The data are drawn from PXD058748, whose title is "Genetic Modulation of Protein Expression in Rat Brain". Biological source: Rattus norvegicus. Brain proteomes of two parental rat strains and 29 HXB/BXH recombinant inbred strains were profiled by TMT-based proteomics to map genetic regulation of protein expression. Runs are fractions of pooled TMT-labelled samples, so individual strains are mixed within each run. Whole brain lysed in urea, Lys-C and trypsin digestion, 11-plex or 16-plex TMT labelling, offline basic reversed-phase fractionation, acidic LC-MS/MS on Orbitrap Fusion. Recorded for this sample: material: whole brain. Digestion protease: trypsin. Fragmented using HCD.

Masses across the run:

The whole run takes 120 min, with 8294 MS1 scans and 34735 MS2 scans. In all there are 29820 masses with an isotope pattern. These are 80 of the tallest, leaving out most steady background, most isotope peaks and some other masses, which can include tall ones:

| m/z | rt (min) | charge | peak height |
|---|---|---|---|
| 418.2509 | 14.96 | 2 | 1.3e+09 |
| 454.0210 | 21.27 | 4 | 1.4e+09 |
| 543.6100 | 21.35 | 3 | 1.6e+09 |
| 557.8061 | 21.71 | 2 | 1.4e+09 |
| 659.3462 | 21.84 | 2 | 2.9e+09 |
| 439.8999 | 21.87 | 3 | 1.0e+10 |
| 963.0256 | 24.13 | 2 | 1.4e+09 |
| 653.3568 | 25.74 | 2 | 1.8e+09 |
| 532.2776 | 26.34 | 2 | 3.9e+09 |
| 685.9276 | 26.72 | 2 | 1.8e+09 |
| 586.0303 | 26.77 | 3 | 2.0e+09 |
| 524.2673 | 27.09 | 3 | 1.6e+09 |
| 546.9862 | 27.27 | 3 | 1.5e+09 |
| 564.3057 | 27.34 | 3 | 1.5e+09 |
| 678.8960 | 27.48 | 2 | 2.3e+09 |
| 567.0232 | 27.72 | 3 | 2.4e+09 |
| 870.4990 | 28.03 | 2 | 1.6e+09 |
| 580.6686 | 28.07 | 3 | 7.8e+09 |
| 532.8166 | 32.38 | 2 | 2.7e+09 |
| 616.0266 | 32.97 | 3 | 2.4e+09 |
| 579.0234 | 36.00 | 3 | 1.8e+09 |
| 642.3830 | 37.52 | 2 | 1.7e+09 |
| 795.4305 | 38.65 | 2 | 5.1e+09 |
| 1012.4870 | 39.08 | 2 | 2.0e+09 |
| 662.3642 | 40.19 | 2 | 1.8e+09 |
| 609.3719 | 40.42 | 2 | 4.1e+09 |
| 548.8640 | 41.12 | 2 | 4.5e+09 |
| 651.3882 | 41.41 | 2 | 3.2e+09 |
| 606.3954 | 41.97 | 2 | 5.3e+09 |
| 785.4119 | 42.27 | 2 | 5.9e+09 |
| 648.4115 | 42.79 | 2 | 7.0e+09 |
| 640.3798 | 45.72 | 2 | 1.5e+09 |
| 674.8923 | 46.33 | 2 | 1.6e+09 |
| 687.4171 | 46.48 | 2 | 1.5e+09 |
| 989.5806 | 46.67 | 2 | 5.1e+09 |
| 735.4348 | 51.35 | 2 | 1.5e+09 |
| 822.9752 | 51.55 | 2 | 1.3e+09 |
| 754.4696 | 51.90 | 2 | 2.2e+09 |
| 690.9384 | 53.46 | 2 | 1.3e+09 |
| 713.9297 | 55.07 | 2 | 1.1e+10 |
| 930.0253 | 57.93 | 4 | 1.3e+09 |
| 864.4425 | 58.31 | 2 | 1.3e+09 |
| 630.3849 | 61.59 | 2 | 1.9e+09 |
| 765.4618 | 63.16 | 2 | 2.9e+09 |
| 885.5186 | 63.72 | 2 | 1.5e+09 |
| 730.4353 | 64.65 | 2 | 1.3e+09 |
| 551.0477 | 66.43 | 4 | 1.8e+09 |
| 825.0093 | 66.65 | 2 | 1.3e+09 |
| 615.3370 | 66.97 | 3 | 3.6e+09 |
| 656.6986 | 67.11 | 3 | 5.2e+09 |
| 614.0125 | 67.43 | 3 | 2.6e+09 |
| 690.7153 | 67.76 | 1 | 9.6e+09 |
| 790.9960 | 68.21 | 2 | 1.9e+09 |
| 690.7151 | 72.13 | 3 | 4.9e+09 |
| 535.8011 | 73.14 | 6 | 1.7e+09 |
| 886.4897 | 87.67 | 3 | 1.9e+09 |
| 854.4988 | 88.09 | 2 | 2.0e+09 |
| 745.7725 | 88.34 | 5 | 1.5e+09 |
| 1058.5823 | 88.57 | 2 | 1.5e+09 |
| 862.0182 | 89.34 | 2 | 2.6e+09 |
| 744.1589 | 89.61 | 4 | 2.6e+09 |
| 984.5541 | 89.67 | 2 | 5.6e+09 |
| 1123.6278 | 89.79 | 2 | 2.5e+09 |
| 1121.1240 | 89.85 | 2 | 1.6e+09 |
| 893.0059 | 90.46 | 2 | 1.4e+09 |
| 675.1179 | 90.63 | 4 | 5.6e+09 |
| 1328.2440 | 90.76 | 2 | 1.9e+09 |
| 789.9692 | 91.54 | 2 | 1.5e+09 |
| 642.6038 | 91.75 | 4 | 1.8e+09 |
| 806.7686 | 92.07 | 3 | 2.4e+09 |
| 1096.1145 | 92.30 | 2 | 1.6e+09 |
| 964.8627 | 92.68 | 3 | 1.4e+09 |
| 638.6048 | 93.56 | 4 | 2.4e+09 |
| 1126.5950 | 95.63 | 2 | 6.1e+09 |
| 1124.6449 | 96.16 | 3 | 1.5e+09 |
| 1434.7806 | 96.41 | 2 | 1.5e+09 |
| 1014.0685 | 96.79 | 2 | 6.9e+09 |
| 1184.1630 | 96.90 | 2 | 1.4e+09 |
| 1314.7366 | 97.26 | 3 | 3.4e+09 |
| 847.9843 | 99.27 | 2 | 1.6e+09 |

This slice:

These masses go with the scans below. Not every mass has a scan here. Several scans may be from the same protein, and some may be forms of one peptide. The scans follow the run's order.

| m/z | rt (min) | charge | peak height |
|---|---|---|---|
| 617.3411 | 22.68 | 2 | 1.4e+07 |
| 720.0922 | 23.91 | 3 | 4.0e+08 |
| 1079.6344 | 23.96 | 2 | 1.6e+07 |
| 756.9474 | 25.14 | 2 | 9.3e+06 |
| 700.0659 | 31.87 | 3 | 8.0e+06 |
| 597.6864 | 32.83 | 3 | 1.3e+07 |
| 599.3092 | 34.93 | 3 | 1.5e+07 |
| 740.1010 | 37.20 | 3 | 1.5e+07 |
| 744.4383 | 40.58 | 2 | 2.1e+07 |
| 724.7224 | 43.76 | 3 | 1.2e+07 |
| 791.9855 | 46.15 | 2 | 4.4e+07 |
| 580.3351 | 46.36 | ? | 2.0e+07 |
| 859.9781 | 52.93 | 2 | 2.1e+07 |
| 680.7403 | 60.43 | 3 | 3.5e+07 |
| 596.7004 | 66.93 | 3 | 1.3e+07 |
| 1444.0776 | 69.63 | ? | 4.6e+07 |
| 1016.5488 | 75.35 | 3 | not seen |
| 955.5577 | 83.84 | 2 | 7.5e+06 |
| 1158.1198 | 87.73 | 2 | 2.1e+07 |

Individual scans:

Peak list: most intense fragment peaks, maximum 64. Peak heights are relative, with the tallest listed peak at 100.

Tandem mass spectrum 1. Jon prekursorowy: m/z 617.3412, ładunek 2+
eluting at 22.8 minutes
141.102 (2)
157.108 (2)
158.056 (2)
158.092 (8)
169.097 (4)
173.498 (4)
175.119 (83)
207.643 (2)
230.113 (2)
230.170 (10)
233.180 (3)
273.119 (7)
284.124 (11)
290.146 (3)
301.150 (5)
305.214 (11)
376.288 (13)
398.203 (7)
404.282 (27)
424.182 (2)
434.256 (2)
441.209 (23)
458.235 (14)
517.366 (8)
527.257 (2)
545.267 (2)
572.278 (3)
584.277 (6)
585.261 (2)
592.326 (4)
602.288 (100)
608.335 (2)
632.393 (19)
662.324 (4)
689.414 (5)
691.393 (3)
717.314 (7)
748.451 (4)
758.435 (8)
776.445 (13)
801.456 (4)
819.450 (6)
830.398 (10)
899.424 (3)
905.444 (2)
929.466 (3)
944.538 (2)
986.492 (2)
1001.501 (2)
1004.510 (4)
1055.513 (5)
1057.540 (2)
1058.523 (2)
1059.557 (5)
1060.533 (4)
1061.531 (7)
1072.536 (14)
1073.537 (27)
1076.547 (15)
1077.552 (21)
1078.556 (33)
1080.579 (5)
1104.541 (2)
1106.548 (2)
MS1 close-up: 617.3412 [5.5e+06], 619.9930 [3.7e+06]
Suggested sequence: [+304.2071]-VIDGSPADR [99%]
Source protein: Membrane-associated guanylate kinase, WW and PDZ domain-containing protein 3 (Magi3, Q9JK71)
Assigned peaks:
* 141.102 = internal PA-CO
* 157.108 = y1-H2O
* 158.092 = y1-NH3
* 169.097 = internal PA
* 175.119 = y1
* 273.119 = y2-NH3
* 284.124 = internal PAD
* 290.146 = y2
* 305.214 = tag ion
* 376.288 = a1
* 404.282 = b1
* 441.209 = y4-NH3
* 458.235 = y4
* 517.366 = b2
* 527.257 = y5-H2O
* 545.267 = y5
* 584.277 = y6-H2O
* 585.261 = y6-NH3
* 602.288 = y6
* 608.335 = parent-H2O^2+
* 632.393 = b3
* 689.414 = b4
* 717.314 = y7
* 748.451 = a5
* 758.435 = b5-H2O
* 776.445 = b5
* 830.398 = y8
* 944.538 = b7
* 1059.557 = b8
Probable co-eluting peptide: [+304.2071]-ETGVQIAGR/2 at m/z 617.86, with b3 592.326, b4 691.393, y8 801.456, b5 819.450

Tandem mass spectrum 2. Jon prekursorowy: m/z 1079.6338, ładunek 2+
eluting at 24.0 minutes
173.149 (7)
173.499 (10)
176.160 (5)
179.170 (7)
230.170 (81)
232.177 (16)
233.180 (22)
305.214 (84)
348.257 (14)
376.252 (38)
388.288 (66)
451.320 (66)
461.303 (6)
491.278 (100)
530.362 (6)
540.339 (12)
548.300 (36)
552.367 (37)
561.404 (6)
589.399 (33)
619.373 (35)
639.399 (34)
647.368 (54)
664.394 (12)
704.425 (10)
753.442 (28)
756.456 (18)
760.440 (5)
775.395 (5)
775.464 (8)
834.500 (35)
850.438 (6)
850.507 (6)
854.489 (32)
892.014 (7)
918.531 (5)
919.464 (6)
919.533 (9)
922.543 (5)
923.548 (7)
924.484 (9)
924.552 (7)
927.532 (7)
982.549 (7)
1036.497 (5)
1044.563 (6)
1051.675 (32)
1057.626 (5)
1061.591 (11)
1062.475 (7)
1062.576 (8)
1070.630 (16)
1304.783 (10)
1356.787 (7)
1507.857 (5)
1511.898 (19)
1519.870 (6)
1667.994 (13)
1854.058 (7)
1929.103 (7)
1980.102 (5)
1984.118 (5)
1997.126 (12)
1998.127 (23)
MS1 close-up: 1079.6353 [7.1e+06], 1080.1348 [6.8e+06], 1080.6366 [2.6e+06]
Suggested sequence: [+304.2071]-ADGVK[+304.2071]PQTNSTK[+304.2071] [99%]
Source protein: Calcium/calmodulin-dependent protein kinase type II subunit beta (Camk2b, P08413)
Assigned peaks:
* 305.214 = tag ion
* 348.257 = a1
* 376.252 = b1
* 451.320 = y1
* 491.278 = b2
* 530.362 = internal K[+304.2071]P
* 548.300 = b3
* 552.367 = y2
* 589.399 = internal GVK[+304.2071]
* 619.373 = a4
* 639.399 = y3
* 647.368 = b4
* 704.425 = internal DGVK[+304.2071]
* 753.442 = y4
* 756.456 = y8^2+
* 760.440 = b9^2+
* 834.500 = y10^2+
* 854.489 = y5
* 892.014 = y11^2+
* 982.549 = y6
* 1061.591 = y7-H2O
* 1062.576 = y7-NH3
* 1070.630 = parent-H2O^2+
* 1304.783 = b7
* 1511.898 = y8
* 1519.870 = b9
* 1667.994 = y10

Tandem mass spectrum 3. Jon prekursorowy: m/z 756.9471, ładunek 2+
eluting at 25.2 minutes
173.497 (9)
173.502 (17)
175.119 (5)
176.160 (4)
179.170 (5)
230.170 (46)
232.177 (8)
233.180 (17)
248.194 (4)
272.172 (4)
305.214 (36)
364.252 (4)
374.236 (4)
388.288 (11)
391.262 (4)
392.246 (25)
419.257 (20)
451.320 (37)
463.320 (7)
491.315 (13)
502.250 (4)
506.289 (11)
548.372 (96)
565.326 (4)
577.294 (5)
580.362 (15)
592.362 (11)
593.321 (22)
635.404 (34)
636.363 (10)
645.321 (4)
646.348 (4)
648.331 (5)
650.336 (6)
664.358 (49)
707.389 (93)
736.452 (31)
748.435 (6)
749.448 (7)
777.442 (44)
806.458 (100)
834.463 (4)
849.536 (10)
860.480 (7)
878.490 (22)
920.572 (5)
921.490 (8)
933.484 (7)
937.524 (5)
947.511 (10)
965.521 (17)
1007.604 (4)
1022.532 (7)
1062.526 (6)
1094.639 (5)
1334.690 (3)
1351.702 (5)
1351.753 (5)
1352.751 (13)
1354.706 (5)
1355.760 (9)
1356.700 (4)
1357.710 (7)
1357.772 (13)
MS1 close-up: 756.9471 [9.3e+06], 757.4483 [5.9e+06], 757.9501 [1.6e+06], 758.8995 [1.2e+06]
Suggested sequence: [+304.2071]-NSSAITSPK[+304.2071] [99%]
Source protein: Calcium/calmodulin-dependent protein kinase type II subunit beta (Camk2b, P08413)
Assigned peaks:
* 305.214 = tag ion
* 391.262 = a1
* 419.257 = b1
* 451.320 = y1
* 506.289 = b2
* 548.372 = y2
* 565.326 = a3
* 593.321 = b3
* 635.404 = y3
* 636.363 = a4
* 646.348 = b4-H2O
* 664.358 = b4
* 736.452 = y4
* 748.435 = parent-NH3^2+
* 749.448 = a5
* 777.442 = b5
* 849.536 = y5
* 860.480 = b6-H2O
* 878.490 = b6
* 920.572 = y6
* 937.524 = a7
* 947.511 = b7-H2O
* 965.521 = b7
* 1007.604 = y7
* 1094.639 = y8

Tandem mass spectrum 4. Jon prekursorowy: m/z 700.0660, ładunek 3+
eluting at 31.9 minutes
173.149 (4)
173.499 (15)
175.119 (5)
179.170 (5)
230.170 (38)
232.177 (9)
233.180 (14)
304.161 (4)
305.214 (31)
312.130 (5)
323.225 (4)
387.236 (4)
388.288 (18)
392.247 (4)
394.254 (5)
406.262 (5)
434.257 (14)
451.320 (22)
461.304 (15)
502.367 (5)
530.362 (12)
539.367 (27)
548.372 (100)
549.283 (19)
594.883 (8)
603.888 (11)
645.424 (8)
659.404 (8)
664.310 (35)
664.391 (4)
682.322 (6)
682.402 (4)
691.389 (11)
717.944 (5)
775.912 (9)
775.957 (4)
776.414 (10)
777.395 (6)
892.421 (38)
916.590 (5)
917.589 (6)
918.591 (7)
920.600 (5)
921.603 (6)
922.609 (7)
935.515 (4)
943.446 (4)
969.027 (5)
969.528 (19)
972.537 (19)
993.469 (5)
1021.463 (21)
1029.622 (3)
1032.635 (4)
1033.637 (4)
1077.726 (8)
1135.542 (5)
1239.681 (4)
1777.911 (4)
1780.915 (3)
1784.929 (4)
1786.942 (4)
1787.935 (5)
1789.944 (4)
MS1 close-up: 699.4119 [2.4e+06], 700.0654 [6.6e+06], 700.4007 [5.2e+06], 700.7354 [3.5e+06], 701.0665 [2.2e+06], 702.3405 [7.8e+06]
Suggested sequence: [+304.2071]-EDDIDEPK[+304.2071]PK[+304.2071] [99%]
Source protein: Cell division cycle and apoptosis regulator protein 1 (Ccar1, D4A2P1)
Assigned peaks:
* 305.214 = tag ion
* 406.262 = a1
* 434.257 = b1
* 451.320 = y1
* 530.362 = y2-H2O
* 539.367 = y4^2+
* 548.372 = y2
* 549.283 = b2
* 594.883 = y5-H2O^2+
* 603.888 = y5^2+
* 659.404 = internal EPK[+304.2071]
* 664.310 = b3
* 717.944 = y7^2+
* 775.912 = b8^2+
* 776.414 = b8^2+ isotope
* 777.395 = b4
* 892.421 = b5
* 993.469 = a6
* 1021.463 = b6
* 1077.726 = y4

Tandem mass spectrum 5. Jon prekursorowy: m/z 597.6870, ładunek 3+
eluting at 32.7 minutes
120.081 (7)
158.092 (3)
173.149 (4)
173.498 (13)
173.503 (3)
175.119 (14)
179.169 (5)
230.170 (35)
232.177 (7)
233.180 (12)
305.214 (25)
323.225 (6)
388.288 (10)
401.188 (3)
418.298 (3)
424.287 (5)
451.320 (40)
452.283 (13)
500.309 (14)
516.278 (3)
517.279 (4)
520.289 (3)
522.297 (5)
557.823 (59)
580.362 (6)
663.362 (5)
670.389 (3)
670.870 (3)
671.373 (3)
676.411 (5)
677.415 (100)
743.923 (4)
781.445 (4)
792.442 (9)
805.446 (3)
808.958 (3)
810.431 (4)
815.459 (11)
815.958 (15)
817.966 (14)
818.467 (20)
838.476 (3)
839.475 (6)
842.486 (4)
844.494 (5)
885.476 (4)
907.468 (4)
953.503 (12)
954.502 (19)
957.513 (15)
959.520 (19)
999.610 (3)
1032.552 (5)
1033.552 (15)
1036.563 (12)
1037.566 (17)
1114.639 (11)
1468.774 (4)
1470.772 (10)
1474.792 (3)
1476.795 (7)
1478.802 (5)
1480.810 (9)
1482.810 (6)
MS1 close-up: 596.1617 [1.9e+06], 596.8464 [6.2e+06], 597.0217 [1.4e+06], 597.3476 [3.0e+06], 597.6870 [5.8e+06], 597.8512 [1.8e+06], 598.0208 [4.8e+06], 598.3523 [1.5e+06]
Suggested sequence: [+304.2071]-FK[+304.2071]DDPEK[+304.2071] [99%]
Source protein: Serine/threonine-protein kinase TAO2 (Taok2, Q9JLS3)
Assigned peaks:
* 120.081 = immonium F
* 305.214 = tag ion
* 424.287 = a1
* 451.320 = y1
* 452.283 = b1
* 500.309 = b3^2+
* 557.823 = b4^2+
* 580.362 = y2
* 663.362 = internal K[+304.2071]DD
* 670.389 = y6^2+
* 670.870 = b6^2+
* 671.373 = b6^2+ isotope
* 677.415 = y3
* 792.442 = y4
* 907.468 = y5
* 999.610 = b3
* 1114.639 = b4

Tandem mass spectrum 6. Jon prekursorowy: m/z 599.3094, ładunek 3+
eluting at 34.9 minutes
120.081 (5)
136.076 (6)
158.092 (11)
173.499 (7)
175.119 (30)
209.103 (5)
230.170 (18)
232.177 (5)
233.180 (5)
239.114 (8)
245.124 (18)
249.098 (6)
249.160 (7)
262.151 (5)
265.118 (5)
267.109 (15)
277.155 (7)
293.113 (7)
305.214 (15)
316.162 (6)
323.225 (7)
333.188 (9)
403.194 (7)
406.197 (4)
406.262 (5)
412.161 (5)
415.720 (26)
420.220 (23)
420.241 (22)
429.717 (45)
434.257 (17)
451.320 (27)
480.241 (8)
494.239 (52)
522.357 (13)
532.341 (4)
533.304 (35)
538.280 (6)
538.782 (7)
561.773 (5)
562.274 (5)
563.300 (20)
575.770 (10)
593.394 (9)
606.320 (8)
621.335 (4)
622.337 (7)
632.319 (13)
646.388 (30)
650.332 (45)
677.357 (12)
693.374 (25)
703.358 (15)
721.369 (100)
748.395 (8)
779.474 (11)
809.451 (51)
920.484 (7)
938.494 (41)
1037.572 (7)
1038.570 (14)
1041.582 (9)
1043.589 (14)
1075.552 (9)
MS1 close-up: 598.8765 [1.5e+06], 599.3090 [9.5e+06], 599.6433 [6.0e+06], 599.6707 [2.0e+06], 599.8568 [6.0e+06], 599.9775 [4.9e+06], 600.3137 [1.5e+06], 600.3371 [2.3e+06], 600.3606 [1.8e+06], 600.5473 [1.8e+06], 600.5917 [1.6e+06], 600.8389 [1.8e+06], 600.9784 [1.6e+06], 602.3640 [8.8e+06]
Suggested sequence: [+304.2071]-EESAHEYLLSASR [99%]
Source protein: Tyrosine-protein phosphatase non-receptor type 5 (Ptpn5, P35234)
Assigned peaks:
* 136.076 = immonium Y
* 158.092 = y1-NH3
* 175.119 = y1
* 209.103 = internal AH
* 239.114 = internal HE-CO
* 245.124 = y2-NH3
* 249.098 = internal HE-H2O
* 249.160 = internal YL-CO
* 262.151 = y2
* 265.118 = internal EY-CO
* 267.109 = internal HE
* 277.155 = internal YL
* 293.113 = internal EY
* 305.214 = tag ion
* 316.162 = y3-NH3
* 333.188 = y3
* 403.194 = y4-NH3
* 406.197 = internal EYL
* 406.262 = a1
* 420.220 = y4
* 429.717 = b5^2+
* 434.257 = b1
* 494.239 = b6^2+
* 533.304 = y5
* 538.280 = y9^2+
* 538.782 = y9^2+ isotope
* 563.300 = b2
* 575.770 = b7^2+
* 622.337 = a3
* 646.388 = y6
* 650.332 = b3
* 693.374 = a4
* 703.358 = b4-H2O
* 721.369 = b4
* 809.451 = y7
* 920.484 = y8-H2O
* 938.494 = y8
* 1075.552 = y9

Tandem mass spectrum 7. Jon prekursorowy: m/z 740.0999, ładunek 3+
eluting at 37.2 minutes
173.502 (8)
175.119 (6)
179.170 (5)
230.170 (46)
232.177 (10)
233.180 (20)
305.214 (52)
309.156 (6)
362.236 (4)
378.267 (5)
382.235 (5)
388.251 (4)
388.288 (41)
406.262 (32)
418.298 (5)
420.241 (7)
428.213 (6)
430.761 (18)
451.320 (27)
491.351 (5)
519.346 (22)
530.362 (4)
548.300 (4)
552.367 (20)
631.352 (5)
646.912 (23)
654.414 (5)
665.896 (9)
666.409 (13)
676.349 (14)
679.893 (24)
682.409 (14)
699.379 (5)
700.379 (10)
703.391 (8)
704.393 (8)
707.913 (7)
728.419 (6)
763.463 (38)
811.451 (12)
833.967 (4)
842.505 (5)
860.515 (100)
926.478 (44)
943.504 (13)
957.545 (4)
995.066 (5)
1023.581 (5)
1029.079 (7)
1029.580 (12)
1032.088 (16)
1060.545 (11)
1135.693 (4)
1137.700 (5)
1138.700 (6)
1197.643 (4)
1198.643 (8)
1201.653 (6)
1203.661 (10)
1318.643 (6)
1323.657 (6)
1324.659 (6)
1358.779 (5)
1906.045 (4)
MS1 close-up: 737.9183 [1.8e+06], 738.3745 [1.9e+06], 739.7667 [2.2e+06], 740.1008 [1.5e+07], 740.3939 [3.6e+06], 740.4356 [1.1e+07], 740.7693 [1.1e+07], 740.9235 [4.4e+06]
Suggested sequence: [+304.2071]-TLYEDK[+304.2071]PPNTK[+304.2071] [99%]
Source protein: Membrane-associated guanylate kinase, WW and PDZ domain-containing protein 3 (Magi3, Q9JK71)
Assigned peaks:
* 305.214 = tag ion
* 309.156 = internal PPN
* 378.267 = a1
* 382.235 = y4^2+
* 406.262 = b1
* 430.761 = y5^2+
* 451.320 = y1
* 491.351 = a2
* 519.346 = b2
* 530.362 = internal K[+304.2071]P
* 552.367 = y2
* 646.912 = y6^2+
* 654.414 = a3
* 666.409 = y3
* 679.893 = b6^2+
* 682.409 = b3
* 728.419 = b7^2+
* 763.463 = y4
* 811.451 = b4
* 833.967 = b9^2+
* 842.505 = y5-H2O
* 860.515 = y5
* 926.478 = b5
* 1358.779 = b6

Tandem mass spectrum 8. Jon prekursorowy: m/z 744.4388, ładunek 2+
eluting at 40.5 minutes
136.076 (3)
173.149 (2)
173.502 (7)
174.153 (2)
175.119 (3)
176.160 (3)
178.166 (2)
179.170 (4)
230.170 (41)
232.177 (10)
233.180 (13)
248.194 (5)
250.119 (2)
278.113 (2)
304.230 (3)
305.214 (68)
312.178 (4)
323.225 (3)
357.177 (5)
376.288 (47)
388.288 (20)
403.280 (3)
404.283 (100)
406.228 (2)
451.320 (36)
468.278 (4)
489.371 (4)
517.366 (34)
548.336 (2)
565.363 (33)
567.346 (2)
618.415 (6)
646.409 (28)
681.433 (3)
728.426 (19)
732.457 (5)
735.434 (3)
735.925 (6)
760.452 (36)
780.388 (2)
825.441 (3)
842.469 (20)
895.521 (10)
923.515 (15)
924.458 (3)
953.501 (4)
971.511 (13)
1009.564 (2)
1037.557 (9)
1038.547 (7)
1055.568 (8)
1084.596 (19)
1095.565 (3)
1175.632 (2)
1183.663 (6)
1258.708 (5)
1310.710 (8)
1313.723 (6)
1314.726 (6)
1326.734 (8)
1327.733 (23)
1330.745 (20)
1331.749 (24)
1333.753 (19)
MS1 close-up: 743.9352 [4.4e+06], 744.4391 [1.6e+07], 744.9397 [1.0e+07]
Suggested sequence: [+304.2071]-VLENYNK[+304.2071] [99%]
Source protein: Diacylglycerol lipase-alpha (Dagla, Q5YLM1)
Assigned peaks:
* 136.076 = immonium Y
* 250.119 = internal NY-CO
* 278.113 = internal NY
* 305.214 = tag ion
* 357.177 = internal LEN
* 376.288 = a1
* 404.283 = b1
* 451.320 = y1
* 489.371 = a2
* 517.366 = b2
* 548.336 = y2-NH3
* 565.363 = y2
* 618.415 = a3
* 646.409 = b3
* 728.426 = y3
* 732.457 = a4
* 735.434 = parent-H2O^2+
* 735.925 = parent-NH3^2+
* 760.452 = b4
* 825.441 = y4-NH3
* 842.469 = y4
* 895.521 = a5
* 923.515 = b5
* 953.501 = y5-H2O
* 971.511 = y5
* 1009.564 = a6
* 1037.557 = b6
* 1084.596 = y6

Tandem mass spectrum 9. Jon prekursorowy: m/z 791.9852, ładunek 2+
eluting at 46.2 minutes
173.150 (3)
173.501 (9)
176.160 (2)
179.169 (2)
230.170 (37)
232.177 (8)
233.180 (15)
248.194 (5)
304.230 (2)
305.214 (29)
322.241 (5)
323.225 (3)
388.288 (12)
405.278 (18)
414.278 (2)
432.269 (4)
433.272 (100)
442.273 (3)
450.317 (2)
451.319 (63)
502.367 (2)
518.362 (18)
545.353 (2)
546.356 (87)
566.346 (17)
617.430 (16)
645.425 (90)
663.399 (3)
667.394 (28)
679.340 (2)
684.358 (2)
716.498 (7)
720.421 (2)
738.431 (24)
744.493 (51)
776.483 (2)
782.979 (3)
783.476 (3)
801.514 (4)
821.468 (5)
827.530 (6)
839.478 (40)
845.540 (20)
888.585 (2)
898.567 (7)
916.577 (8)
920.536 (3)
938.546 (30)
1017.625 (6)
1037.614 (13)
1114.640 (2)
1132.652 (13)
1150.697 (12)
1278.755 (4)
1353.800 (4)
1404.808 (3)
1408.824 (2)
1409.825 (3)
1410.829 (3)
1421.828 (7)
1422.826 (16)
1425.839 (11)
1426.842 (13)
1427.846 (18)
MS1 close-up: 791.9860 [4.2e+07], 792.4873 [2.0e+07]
Suggested sequence: [+304.2071]-QLVVTATDK[+304.2071] [99%]
Source protein: Rho GTPase-activating protein 5 (Arhgap5, A6HBI5)
Assigned peaks:
* 305.214 = tag ion
* 405.278 = a1
* 433.272 = b1
* 451.319 = y1
* 518.362 = a2
* 546.356 = b2
* 566.346 = y2
* 617.430 = a3
* 645.425 = b3
* 667.394 = y3
* 716.498 = a4
* 720.421 = y4-H2O
* 738.431 = y4
* 744.493 = b4
* 782.979 = parent-H2O^2+
* 783.476 = parent-NH3^2+
* 821.468 = y5-H2O
* 827.530 = b5-H2O
* 839.478 = y5
* 845.540 = b5
* 888.585 = a6
* 898.567 = b6-H2O
* 916.577 = b6
* 920.536 = y6-H2O
* 938.546 = y6
* 1017.625 = b7
* 1037.614 = y7
* 1114.640 = b8-H2O
* 1132.652 = b8
* 1150.697 = y8

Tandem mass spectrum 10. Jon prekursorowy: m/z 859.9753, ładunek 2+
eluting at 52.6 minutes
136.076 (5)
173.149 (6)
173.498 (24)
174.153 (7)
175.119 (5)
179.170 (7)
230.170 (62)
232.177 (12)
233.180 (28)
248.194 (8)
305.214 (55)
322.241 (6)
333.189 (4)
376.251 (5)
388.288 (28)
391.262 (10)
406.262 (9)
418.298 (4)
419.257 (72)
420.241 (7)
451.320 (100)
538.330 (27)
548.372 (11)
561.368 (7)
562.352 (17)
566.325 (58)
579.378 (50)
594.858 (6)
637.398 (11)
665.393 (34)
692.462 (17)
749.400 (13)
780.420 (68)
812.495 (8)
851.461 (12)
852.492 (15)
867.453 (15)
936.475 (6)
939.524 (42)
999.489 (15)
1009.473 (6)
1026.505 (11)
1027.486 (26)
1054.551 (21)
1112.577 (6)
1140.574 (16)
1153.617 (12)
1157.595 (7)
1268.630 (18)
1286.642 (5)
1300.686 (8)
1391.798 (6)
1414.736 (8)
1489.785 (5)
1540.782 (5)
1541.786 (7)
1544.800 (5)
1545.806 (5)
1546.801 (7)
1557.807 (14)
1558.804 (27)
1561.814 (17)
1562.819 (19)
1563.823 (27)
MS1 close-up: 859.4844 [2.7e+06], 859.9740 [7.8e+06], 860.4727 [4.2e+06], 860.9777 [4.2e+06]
Suggested sequence: [+304.2071]-NFVDSC[+57.0215]LQK[+304.2071] [99%]
Source protein: Serine/threonine-protein kinase TAO2 (Taok2, Q9JLS3) (or a close relative)
Assigned peaks:
* 305.214 = tag ion
* 391.262 = a1
* 419.257 = b1
* 451.320 = y1
* 538.330 = a2
* 561.368 = y2-H2O
* 562.352 = y2-NH3
* 566.325 = b2
* 579.378 = y2
* 637.398 = a3
* 665.393 = b3
* 692.462 = y3
* 780.420 = b4
* 851.461 = parent-NH3^2+
* 852.492 = y4
* 867.453 = b5
* 939.524 = y5
* 999.489 = a6
* 1009.473 = b6-H2O
* 1027.486 = b6
* 1054.551 = y6
* 1112.577 = a7
* 1140.574 = b7
* 1153.617 = y7
* 1268.630 = b8
* 1300.686 = y8

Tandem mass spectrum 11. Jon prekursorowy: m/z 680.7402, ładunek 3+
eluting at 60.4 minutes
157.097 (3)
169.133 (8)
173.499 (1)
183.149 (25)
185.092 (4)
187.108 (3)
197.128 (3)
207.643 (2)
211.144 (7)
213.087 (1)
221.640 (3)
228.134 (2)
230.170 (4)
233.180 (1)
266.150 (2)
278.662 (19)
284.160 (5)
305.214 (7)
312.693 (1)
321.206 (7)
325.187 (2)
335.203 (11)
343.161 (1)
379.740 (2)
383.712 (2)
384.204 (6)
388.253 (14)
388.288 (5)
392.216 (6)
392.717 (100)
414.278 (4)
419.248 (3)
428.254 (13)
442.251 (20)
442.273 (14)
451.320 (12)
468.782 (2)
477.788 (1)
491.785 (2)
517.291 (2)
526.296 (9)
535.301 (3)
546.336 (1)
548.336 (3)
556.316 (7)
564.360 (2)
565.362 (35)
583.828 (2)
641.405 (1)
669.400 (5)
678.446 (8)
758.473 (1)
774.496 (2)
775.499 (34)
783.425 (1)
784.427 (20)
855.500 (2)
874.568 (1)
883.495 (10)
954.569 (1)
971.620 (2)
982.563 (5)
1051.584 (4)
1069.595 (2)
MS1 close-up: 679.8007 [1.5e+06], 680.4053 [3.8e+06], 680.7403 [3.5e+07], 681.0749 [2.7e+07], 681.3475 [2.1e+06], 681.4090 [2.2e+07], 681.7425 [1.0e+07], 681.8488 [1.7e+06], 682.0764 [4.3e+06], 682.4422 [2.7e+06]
Suggested sequence: [+304.2071]-HNLDVVSPVPINK[+304.2071] [99%]
Source protein: Rho GTPase-activating protein 5 (Arhgap5, A6HBI5)
Assigned peaks:
* 157.097 = internal SP-CO
* 169.133 = internal PV-CO
* 183.149 = internal PI-CO
* 185.092 = internal SP
* 187.108 = internal VS
* 197.128 = internal PV
* 211.144 = internal PI
* 221.640 = b1^2+
* 228.134 = internal NL
* 266.150 = internal VSP-H2O
* 278.662 = b2^2+
* 284.160 = internal VSP
* 305.214 = tag ion
* 325.187 = internal PIN
* 335.203 = b3^2+
* 343.161 = internal NLD
* 379.740 = y4-NH3^2+
* 383.712 = b4-H2O^2+
* 384.204 = b4-NH3^2+
* 388.253 = y4^2+
* 392.717 = b4^2+
* 414.278 = a1
* 442.251 = b5^2+
* 442.273 = b1
* 451.320 = y1
* 491.785 = b6^2+
* 526.296 = b7-H2O^2+
* 535.301 = b7^2+
* 548.336 = y2-NH3
* 556.316 = b2
* 565.362 = y2
* 583.828 = b8^2+
* 641.405 = a3
* 669.400 = b3
* 678.446 = y3
* 758.473 = y4-NH3
* 775.499 = y4
* 784.427 = b4
* 855.500 = a5
* 874.568 = y5
* 883.495 = b5
* 954.569 = a6
* 971.620 = y6
* 982.563 = b6
* 1051.584 = b7-H2O
* 1069.595 = b7

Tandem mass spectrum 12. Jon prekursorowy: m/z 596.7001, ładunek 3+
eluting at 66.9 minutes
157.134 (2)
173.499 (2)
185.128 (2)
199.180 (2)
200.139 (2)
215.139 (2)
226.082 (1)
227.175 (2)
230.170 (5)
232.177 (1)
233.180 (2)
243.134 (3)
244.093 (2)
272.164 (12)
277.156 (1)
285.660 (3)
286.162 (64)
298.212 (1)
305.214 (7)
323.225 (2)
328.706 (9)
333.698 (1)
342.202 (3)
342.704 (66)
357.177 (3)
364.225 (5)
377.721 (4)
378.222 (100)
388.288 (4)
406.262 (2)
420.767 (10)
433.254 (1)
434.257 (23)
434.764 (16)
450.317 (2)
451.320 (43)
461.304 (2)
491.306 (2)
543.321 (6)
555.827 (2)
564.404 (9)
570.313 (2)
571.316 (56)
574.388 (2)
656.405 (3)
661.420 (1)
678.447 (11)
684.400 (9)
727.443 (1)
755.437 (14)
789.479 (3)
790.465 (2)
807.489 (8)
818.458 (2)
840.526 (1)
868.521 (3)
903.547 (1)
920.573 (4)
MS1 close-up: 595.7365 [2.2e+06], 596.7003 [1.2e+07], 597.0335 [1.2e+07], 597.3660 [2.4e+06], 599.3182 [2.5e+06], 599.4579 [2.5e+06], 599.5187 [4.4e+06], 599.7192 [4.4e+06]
Suggested sequence: [+304.2071]-EHLAILENIK[+304.2071] [99%]
Source protein: Ubiquitin-conjugating enzyme E2 Q2 (Ube2q2l, A6JZZ5)
Assigned peaks:
* 157.134 = internal LA-CO
* 185.128 = internal LA
* 199.180 = internal IL-CO
* 215.139 = internal LE-CO
* 226.082 = internal EN-H2O
* 227.175 = internal IL
* 243.134 = internal LE
* 244.093 = internal EN
* 277.156 = b2-H2O^2+
* 286.162 = b2^2+
* 298.212 = internal LAI
* 305.214 = tag ion
* 333.698 = b3-H2O^2+
* 342.704 = b3^2+
* 357.177 = internal LEN
* 378.222 = b4^2+
* 406.262 = a1
* 434.257 = b1
* 434.764 = b5^2+
* 451.320 = y1
* 491.306 = b6^2+
* 543.321 = a2
* 555.827 = b7^2+
* 564.404 = y2
* 571.316 = b2
* 656.405 = a3
* 661.420 = y3-NH3
* 678.447 = y3
* 684.400 = b3
* 727.443 = a4
* 755.437 = b4
* 789.479 = y4-H2O
* 790.465 = y4-NH3
* 807.489 = y4
* 840.526 = a5
* 868.521 = b5
* 903.547 = y5-NH3
* 920.573 = y5

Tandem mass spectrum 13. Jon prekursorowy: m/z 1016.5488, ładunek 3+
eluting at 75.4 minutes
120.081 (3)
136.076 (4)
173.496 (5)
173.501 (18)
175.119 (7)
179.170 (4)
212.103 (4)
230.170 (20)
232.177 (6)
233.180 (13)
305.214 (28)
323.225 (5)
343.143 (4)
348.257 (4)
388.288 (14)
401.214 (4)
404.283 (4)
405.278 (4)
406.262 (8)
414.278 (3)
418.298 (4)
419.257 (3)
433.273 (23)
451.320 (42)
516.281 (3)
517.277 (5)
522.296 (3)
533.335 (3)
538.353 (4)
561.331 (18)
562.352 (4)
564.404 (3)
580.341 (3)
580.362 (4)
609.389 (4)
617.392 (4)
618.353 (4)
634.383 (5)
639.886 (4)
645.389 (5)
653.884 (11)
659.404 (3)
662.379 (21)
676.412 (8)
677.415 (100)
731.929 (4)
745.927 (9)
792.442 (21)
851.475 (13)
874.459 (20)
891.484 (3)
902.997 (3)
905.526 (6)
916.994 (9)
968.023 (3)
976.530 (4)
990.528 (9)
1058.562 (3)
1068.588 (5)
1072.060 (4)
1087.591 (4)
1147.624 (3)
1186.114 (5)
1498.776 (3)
Suggested sequence: [+304.2071]-QQTPDK[+304.2071]PSPNMFYIDPEK[+304.2071] [99%]
Source protein: Cadherin-13 (Cdh13, F1M7X3)
Assigned peaks:
* 120.081 = immonium F
* 136.076 = immonium Y
* 212.103 = internal PN
* 305.214 = tag ion
* 343.143 = internal PNM
* 405.278 = a1
* 433.273 = b1
* 451.320 = y1
* 533.335 = a2
* 561.331 = b2
* 562.352 = y2-H2O
* 580.362 = y2
* 617.392 = internal K[+304.2071]PS
* 634.383 = a3
* 645.389 = internal PDK[+304.2071]
* 653.884 = b6^2+
* 659.404 = y3-H2O
* 662.379 = b3
* 677.415 = y3
* 745.927 = b8^2+
* 792.442 = y4
* 851.475 = b10^2+
* 874.459 = b5
* 905.526 = y5
* 916.994 = b11^2+
* 990.528 = b12^2+
* 1068.588 = y6
* 1072.060 = b13^2+
* 1087.591 = y13^2+
* 1186.114 = b15^2+

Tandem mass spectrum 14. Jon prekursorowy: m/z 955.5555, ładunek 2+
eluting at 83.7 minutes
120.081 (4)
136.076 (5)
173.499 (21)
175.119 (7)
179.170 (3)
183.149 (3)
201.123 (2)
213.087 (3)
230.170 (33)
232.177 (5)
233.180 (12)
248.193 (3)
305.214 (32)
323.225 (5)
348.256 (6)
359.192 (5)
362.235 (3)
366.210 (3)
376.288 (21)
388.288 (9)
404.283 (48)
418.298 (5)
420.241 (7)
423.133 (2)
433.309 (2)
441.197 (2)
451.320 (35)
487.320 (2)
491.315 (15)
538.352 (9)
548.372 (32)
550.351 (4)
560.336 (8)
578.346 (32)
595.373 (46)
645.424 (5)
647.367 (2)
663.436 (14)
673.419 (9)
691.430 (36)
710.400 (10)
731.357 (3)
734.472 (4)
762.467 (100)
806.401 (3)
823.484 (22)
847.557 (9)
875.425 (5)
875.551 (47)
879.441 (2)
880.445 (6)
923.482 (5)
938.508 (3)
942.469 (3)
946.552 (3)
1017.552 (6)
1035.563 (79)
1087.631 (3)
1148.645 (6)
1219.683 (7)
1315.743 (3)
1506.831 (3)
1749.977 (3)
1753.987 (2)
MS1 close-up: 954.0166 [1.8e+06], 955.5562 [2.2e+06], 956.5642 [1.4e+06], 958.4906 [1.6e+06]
Suggested sequence: [+304.2071]-VSSIAIPDLDGSK[+304.2071] [99%]
Source protein: Adenomatous polyposis coli protein (Apc, P70478)
Assigned peaks:
* 201.123 = internal SI
* 213.087 = internal PD
* 305.214 = tag ion
* 359.192 = internal SSIA
* 376.288 = a1
* 404.283 = b1
* 433.309 = y1-H2O
* 441.197 = internal PDLD
* 451.320 = y1
* 491.315 = b2
* 538.352 = y2
* 550.351 = a3
* 560.336 = b3-H2O
* 578.346 = b3
* 595.373 = y3
* 663.436 = a4
* 673.419 = b4-H2O
* 691.430 = b4
* 710.400 = y4
* 734.472 = a5
* 762.467 = b5
* 823.484 = y5
* 847.557 = a6
* 875.551 = b6
* 938.508 = y6
* 946.552 = parent-H2O^2+
* 1017.552 = y7-H2O
* 1035.563 = y7
* 1087.631 = b8
* 1148.645 = y8
* 1219.683 = y9
* 1315.743 = b10
* 1506.831 = y12

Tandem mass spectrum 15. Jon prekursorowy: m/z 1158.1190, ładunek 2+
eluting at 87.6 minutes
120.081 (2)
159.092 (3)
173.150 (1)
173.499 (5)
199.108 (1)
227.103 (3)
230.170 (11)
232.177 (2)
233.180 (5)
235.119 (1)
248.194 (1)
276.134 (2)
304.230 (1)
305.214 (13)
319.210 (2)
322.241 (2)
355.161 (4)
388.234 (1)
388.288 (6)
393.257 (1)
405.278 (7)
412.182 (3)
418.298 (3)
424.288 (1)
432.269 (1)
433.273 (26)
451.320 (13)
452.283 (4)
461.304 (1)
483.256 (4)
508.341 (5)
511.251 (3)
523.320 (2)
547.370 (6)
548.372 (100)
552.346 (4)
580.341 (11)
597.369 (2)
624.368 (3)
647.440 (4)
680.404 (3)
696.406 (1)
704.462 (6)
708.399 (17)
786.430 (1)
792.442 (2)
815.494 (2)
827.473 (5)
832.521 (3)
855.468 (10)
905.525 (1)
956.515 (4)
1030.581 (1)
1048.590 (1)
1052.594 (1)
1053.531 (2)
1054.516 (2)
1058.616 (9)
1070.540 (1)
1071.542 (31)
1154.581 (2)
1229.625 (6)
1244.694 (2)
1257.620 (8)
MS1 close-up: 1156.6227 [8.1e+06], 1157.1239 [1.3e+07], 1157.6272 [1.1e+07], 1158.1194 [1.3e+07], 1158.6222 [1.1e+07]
Suggested sequence: [+304.2071]-QFQFTDWPEQGVPK[+304.2071] [99%]
Source protein: Receptor-type tyrosine-protein phosphatase F (Ptprf, Q64604)
Assigned peaks:
* 120.081 = immonium F
* 159.092 = immonium W
* 199.108 = internal PE-CO
* 227.103 = internal PE
* 276.134 = internal FQ
* 305.214 = tag ion
* 355.161 = internal PEQ
* 405.278 = a1
* 412.182 = internal PEQG
* 433.273 = b1
* 451.320 = y1
* 511.251 = internal PEQGV
* 548.372 = y2
* 552.346 = a2
* 580.341 = b2
* 647.440 = y3
* 680.404 = a3
* 704.462 = y4
* 708.399 = b3
* 815.494 = y5-NH3
* 827.473 = a4
* 832.521 = y5
* 855.468 = b4
* 956.515 = b5
* 1053.531 = b6-H2O
* 1054.516 = b6-NH3
* 1058.616 = y7
* 1071.542 = b6
* 1229.625 = a7
* 1244.694 = y8
* 1257.620 = b7

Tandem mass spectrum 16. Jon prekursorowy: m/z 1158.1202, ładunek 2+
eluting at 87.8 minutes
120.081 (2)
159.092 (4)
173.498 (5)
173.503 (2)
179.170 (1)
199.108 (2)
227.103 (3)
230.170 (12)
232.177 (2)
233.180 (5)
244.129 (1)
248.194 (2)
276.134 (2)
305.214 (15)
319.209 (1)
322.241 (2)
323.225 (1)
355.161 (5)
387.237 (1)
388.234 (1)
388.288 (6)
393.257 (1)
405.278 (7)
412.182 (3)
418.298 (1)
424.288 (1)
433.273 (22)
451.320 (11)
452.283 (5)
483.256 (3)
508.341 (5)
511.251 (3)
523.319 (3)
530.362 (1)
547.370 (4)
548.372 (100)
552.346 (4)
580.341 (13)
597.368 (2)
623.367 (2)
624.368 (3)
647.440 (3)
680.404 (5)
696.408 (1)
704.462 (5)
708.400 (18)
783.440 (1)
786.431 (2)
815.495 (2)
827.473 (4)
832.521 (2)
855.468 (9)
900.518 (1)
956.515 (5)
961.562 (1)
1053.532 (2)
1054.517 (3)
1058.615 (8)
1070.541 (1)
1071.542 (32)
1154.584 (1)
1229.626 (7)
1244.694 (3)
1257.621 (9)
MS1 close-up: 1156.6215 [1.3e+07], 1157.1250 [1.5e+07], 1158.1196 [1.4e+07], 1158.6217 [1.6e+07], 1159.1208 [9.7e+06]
Same precursor as scan 15 and at about the same time. Recurring here: that scan's b7, y1, y2, y3, y4, y5, y7 and y8.
Suggested sequence: [+304.2071]-QFQFTDWPEQGVPK[+304.2071] [99%]
Source protein: Receptor-type tyrosine-protein phosphatase F (Ptprf, Q64604)
Assigned peaks:
* 120.081 = immonium F
* 159.092 = immonium W
* 199.108 = internal PE-CO
* 227.103 = internal PE
* 276.134 = internal FQ
* 305.214 = tag ion
* 355.161 = internal PEQ
* 405.278 = a1
* 412.182 = internal PEQG
* 433.273 = b1
* 451.320 = y1
* 511.251 = internal PEQGV
* 530.362 = y2-H2O
* 548.372 = y2
* 552.346 = a2
* 580.341 = b2
* 647.440 = y3
* 680.404 = a3
* 704.462 = y4
* 708.400 = b3
* 815.495 = y5-NH3
* 827.473 = a4
* 832.521 = y5
* 855.468 = b4
* 956.515 = b5
* 961.562 = y6
* 1053.532 = b6-H2O
* 1054.517 = b6-NH3
* 1058.615 = y7
* 1071.542 = b6
* 1229.626 = a7
* 1244.694 = y8
* 1257.621 = b7

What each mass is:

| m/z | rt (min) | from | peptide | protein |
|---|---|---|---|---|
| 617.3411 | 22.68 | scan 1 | [+304.2071]-VIDGSPADR | Magi3 |
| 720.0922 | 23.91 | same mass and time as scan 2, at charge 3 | [+304.2071]-ADGVK[+304.2071]PQTNSTK[+304.2071] | Camk2b |
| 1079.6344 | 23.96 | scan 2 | [+304.2071]-ADGVK[+304.2071]PQTNSTK[+304.2071] | Camk2b |
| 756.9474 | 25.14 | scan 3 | [+304.2071]-NSSAITSPK[+304.2071] | Camk2b |
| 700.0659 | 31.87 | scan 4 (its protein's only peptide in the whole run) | [+304.2071]-EDDIDEPK[+304.2071]PK[+304.2071] | Ccar1 (rests on one peptide) |
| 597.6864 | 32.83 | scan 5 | [+304.2071]-FK[+304.2071]DDPEK[+304.2071] | Taok2 |
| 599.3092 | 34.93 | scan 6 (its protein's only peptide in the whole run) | [+304.2071]-EESAHEYLLSASR | Ptpn5 (rests on one peptide) |
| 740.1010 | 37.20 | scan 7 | [+304.2071]-TLYEDK[+304.2071]PPNTK[+304.2071] | Magi3 |
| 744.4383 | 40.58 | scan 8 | [+304.2071]-VLENYNK[+304.2071] | Dagla |
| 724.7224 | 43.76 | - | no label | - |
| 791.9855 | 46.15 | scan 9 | [+304.2071]-QLVVTATDK[+304.2071] | Arhgap5 |
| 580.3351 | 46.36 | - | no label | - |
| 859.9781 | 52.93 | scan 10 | [+304.2071]-NFVDSC[+57.0215]LQK[+304.2071] | Taok2 (or a close relative) |
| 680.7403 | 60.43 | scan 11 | [+304.2071]-HNLDVVSPVPINK[+304.2071] | Arhgap5 |
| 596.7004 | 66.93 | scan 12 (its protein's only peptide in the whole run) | [+304.2071]-EHLAILENIK[+304.2071] | Ube2q2l (rests on one peptide) |
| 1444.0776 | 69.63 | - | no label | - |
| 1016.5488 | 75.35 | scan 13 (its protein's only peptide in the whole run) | [+304.2071]-QQTPDK[+304.2071]PSPNMFYIDPEK[+304.2071] | Cdh13 (rests on one peptide) |
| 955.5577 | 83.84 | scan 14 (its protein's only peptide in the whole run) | [+304.2071]-VSSIAIPDLDGSK[+304.2071] | Apc (rests on one peptide) |
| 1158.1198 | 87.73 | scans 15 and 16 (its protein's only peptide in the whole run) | [+304.2071]-QFQFTDWPEQGVPK[+304.2071] | Ptprf (rests on one peptide) |

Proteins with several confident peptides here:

- Scans 1 and 7: 2 peptides of Membrane-associated guanylate kinase, WW and PDZ domain-containing protein 3 (Magi3, Q9JK71). These scans cover residues 716-726 and 886-894 of its 1470 residues.
- Scans 2 and 3: 2 peptides of Calcium/calmodulin-dependent protein kinase type II subunit beta (Camk2b, P08413). These scans cover residues 349-369 of its 542 residues.
- Scans 5 and 10: 2 peptides of Serine/threonine-protein kinase TAO2 (Taok2, Q9JLS3). These scans cover residues 20-26 and 256-264 of its 1235 residues. 1 of the peptides could also come from a close relative.
- Scans 9 and 11: 2 peptides of Rho GTPase-activating protein 5 (Arhgap5, A6HBI5). These scans cover residues 267-275 and 759-771 of its 1503 residues.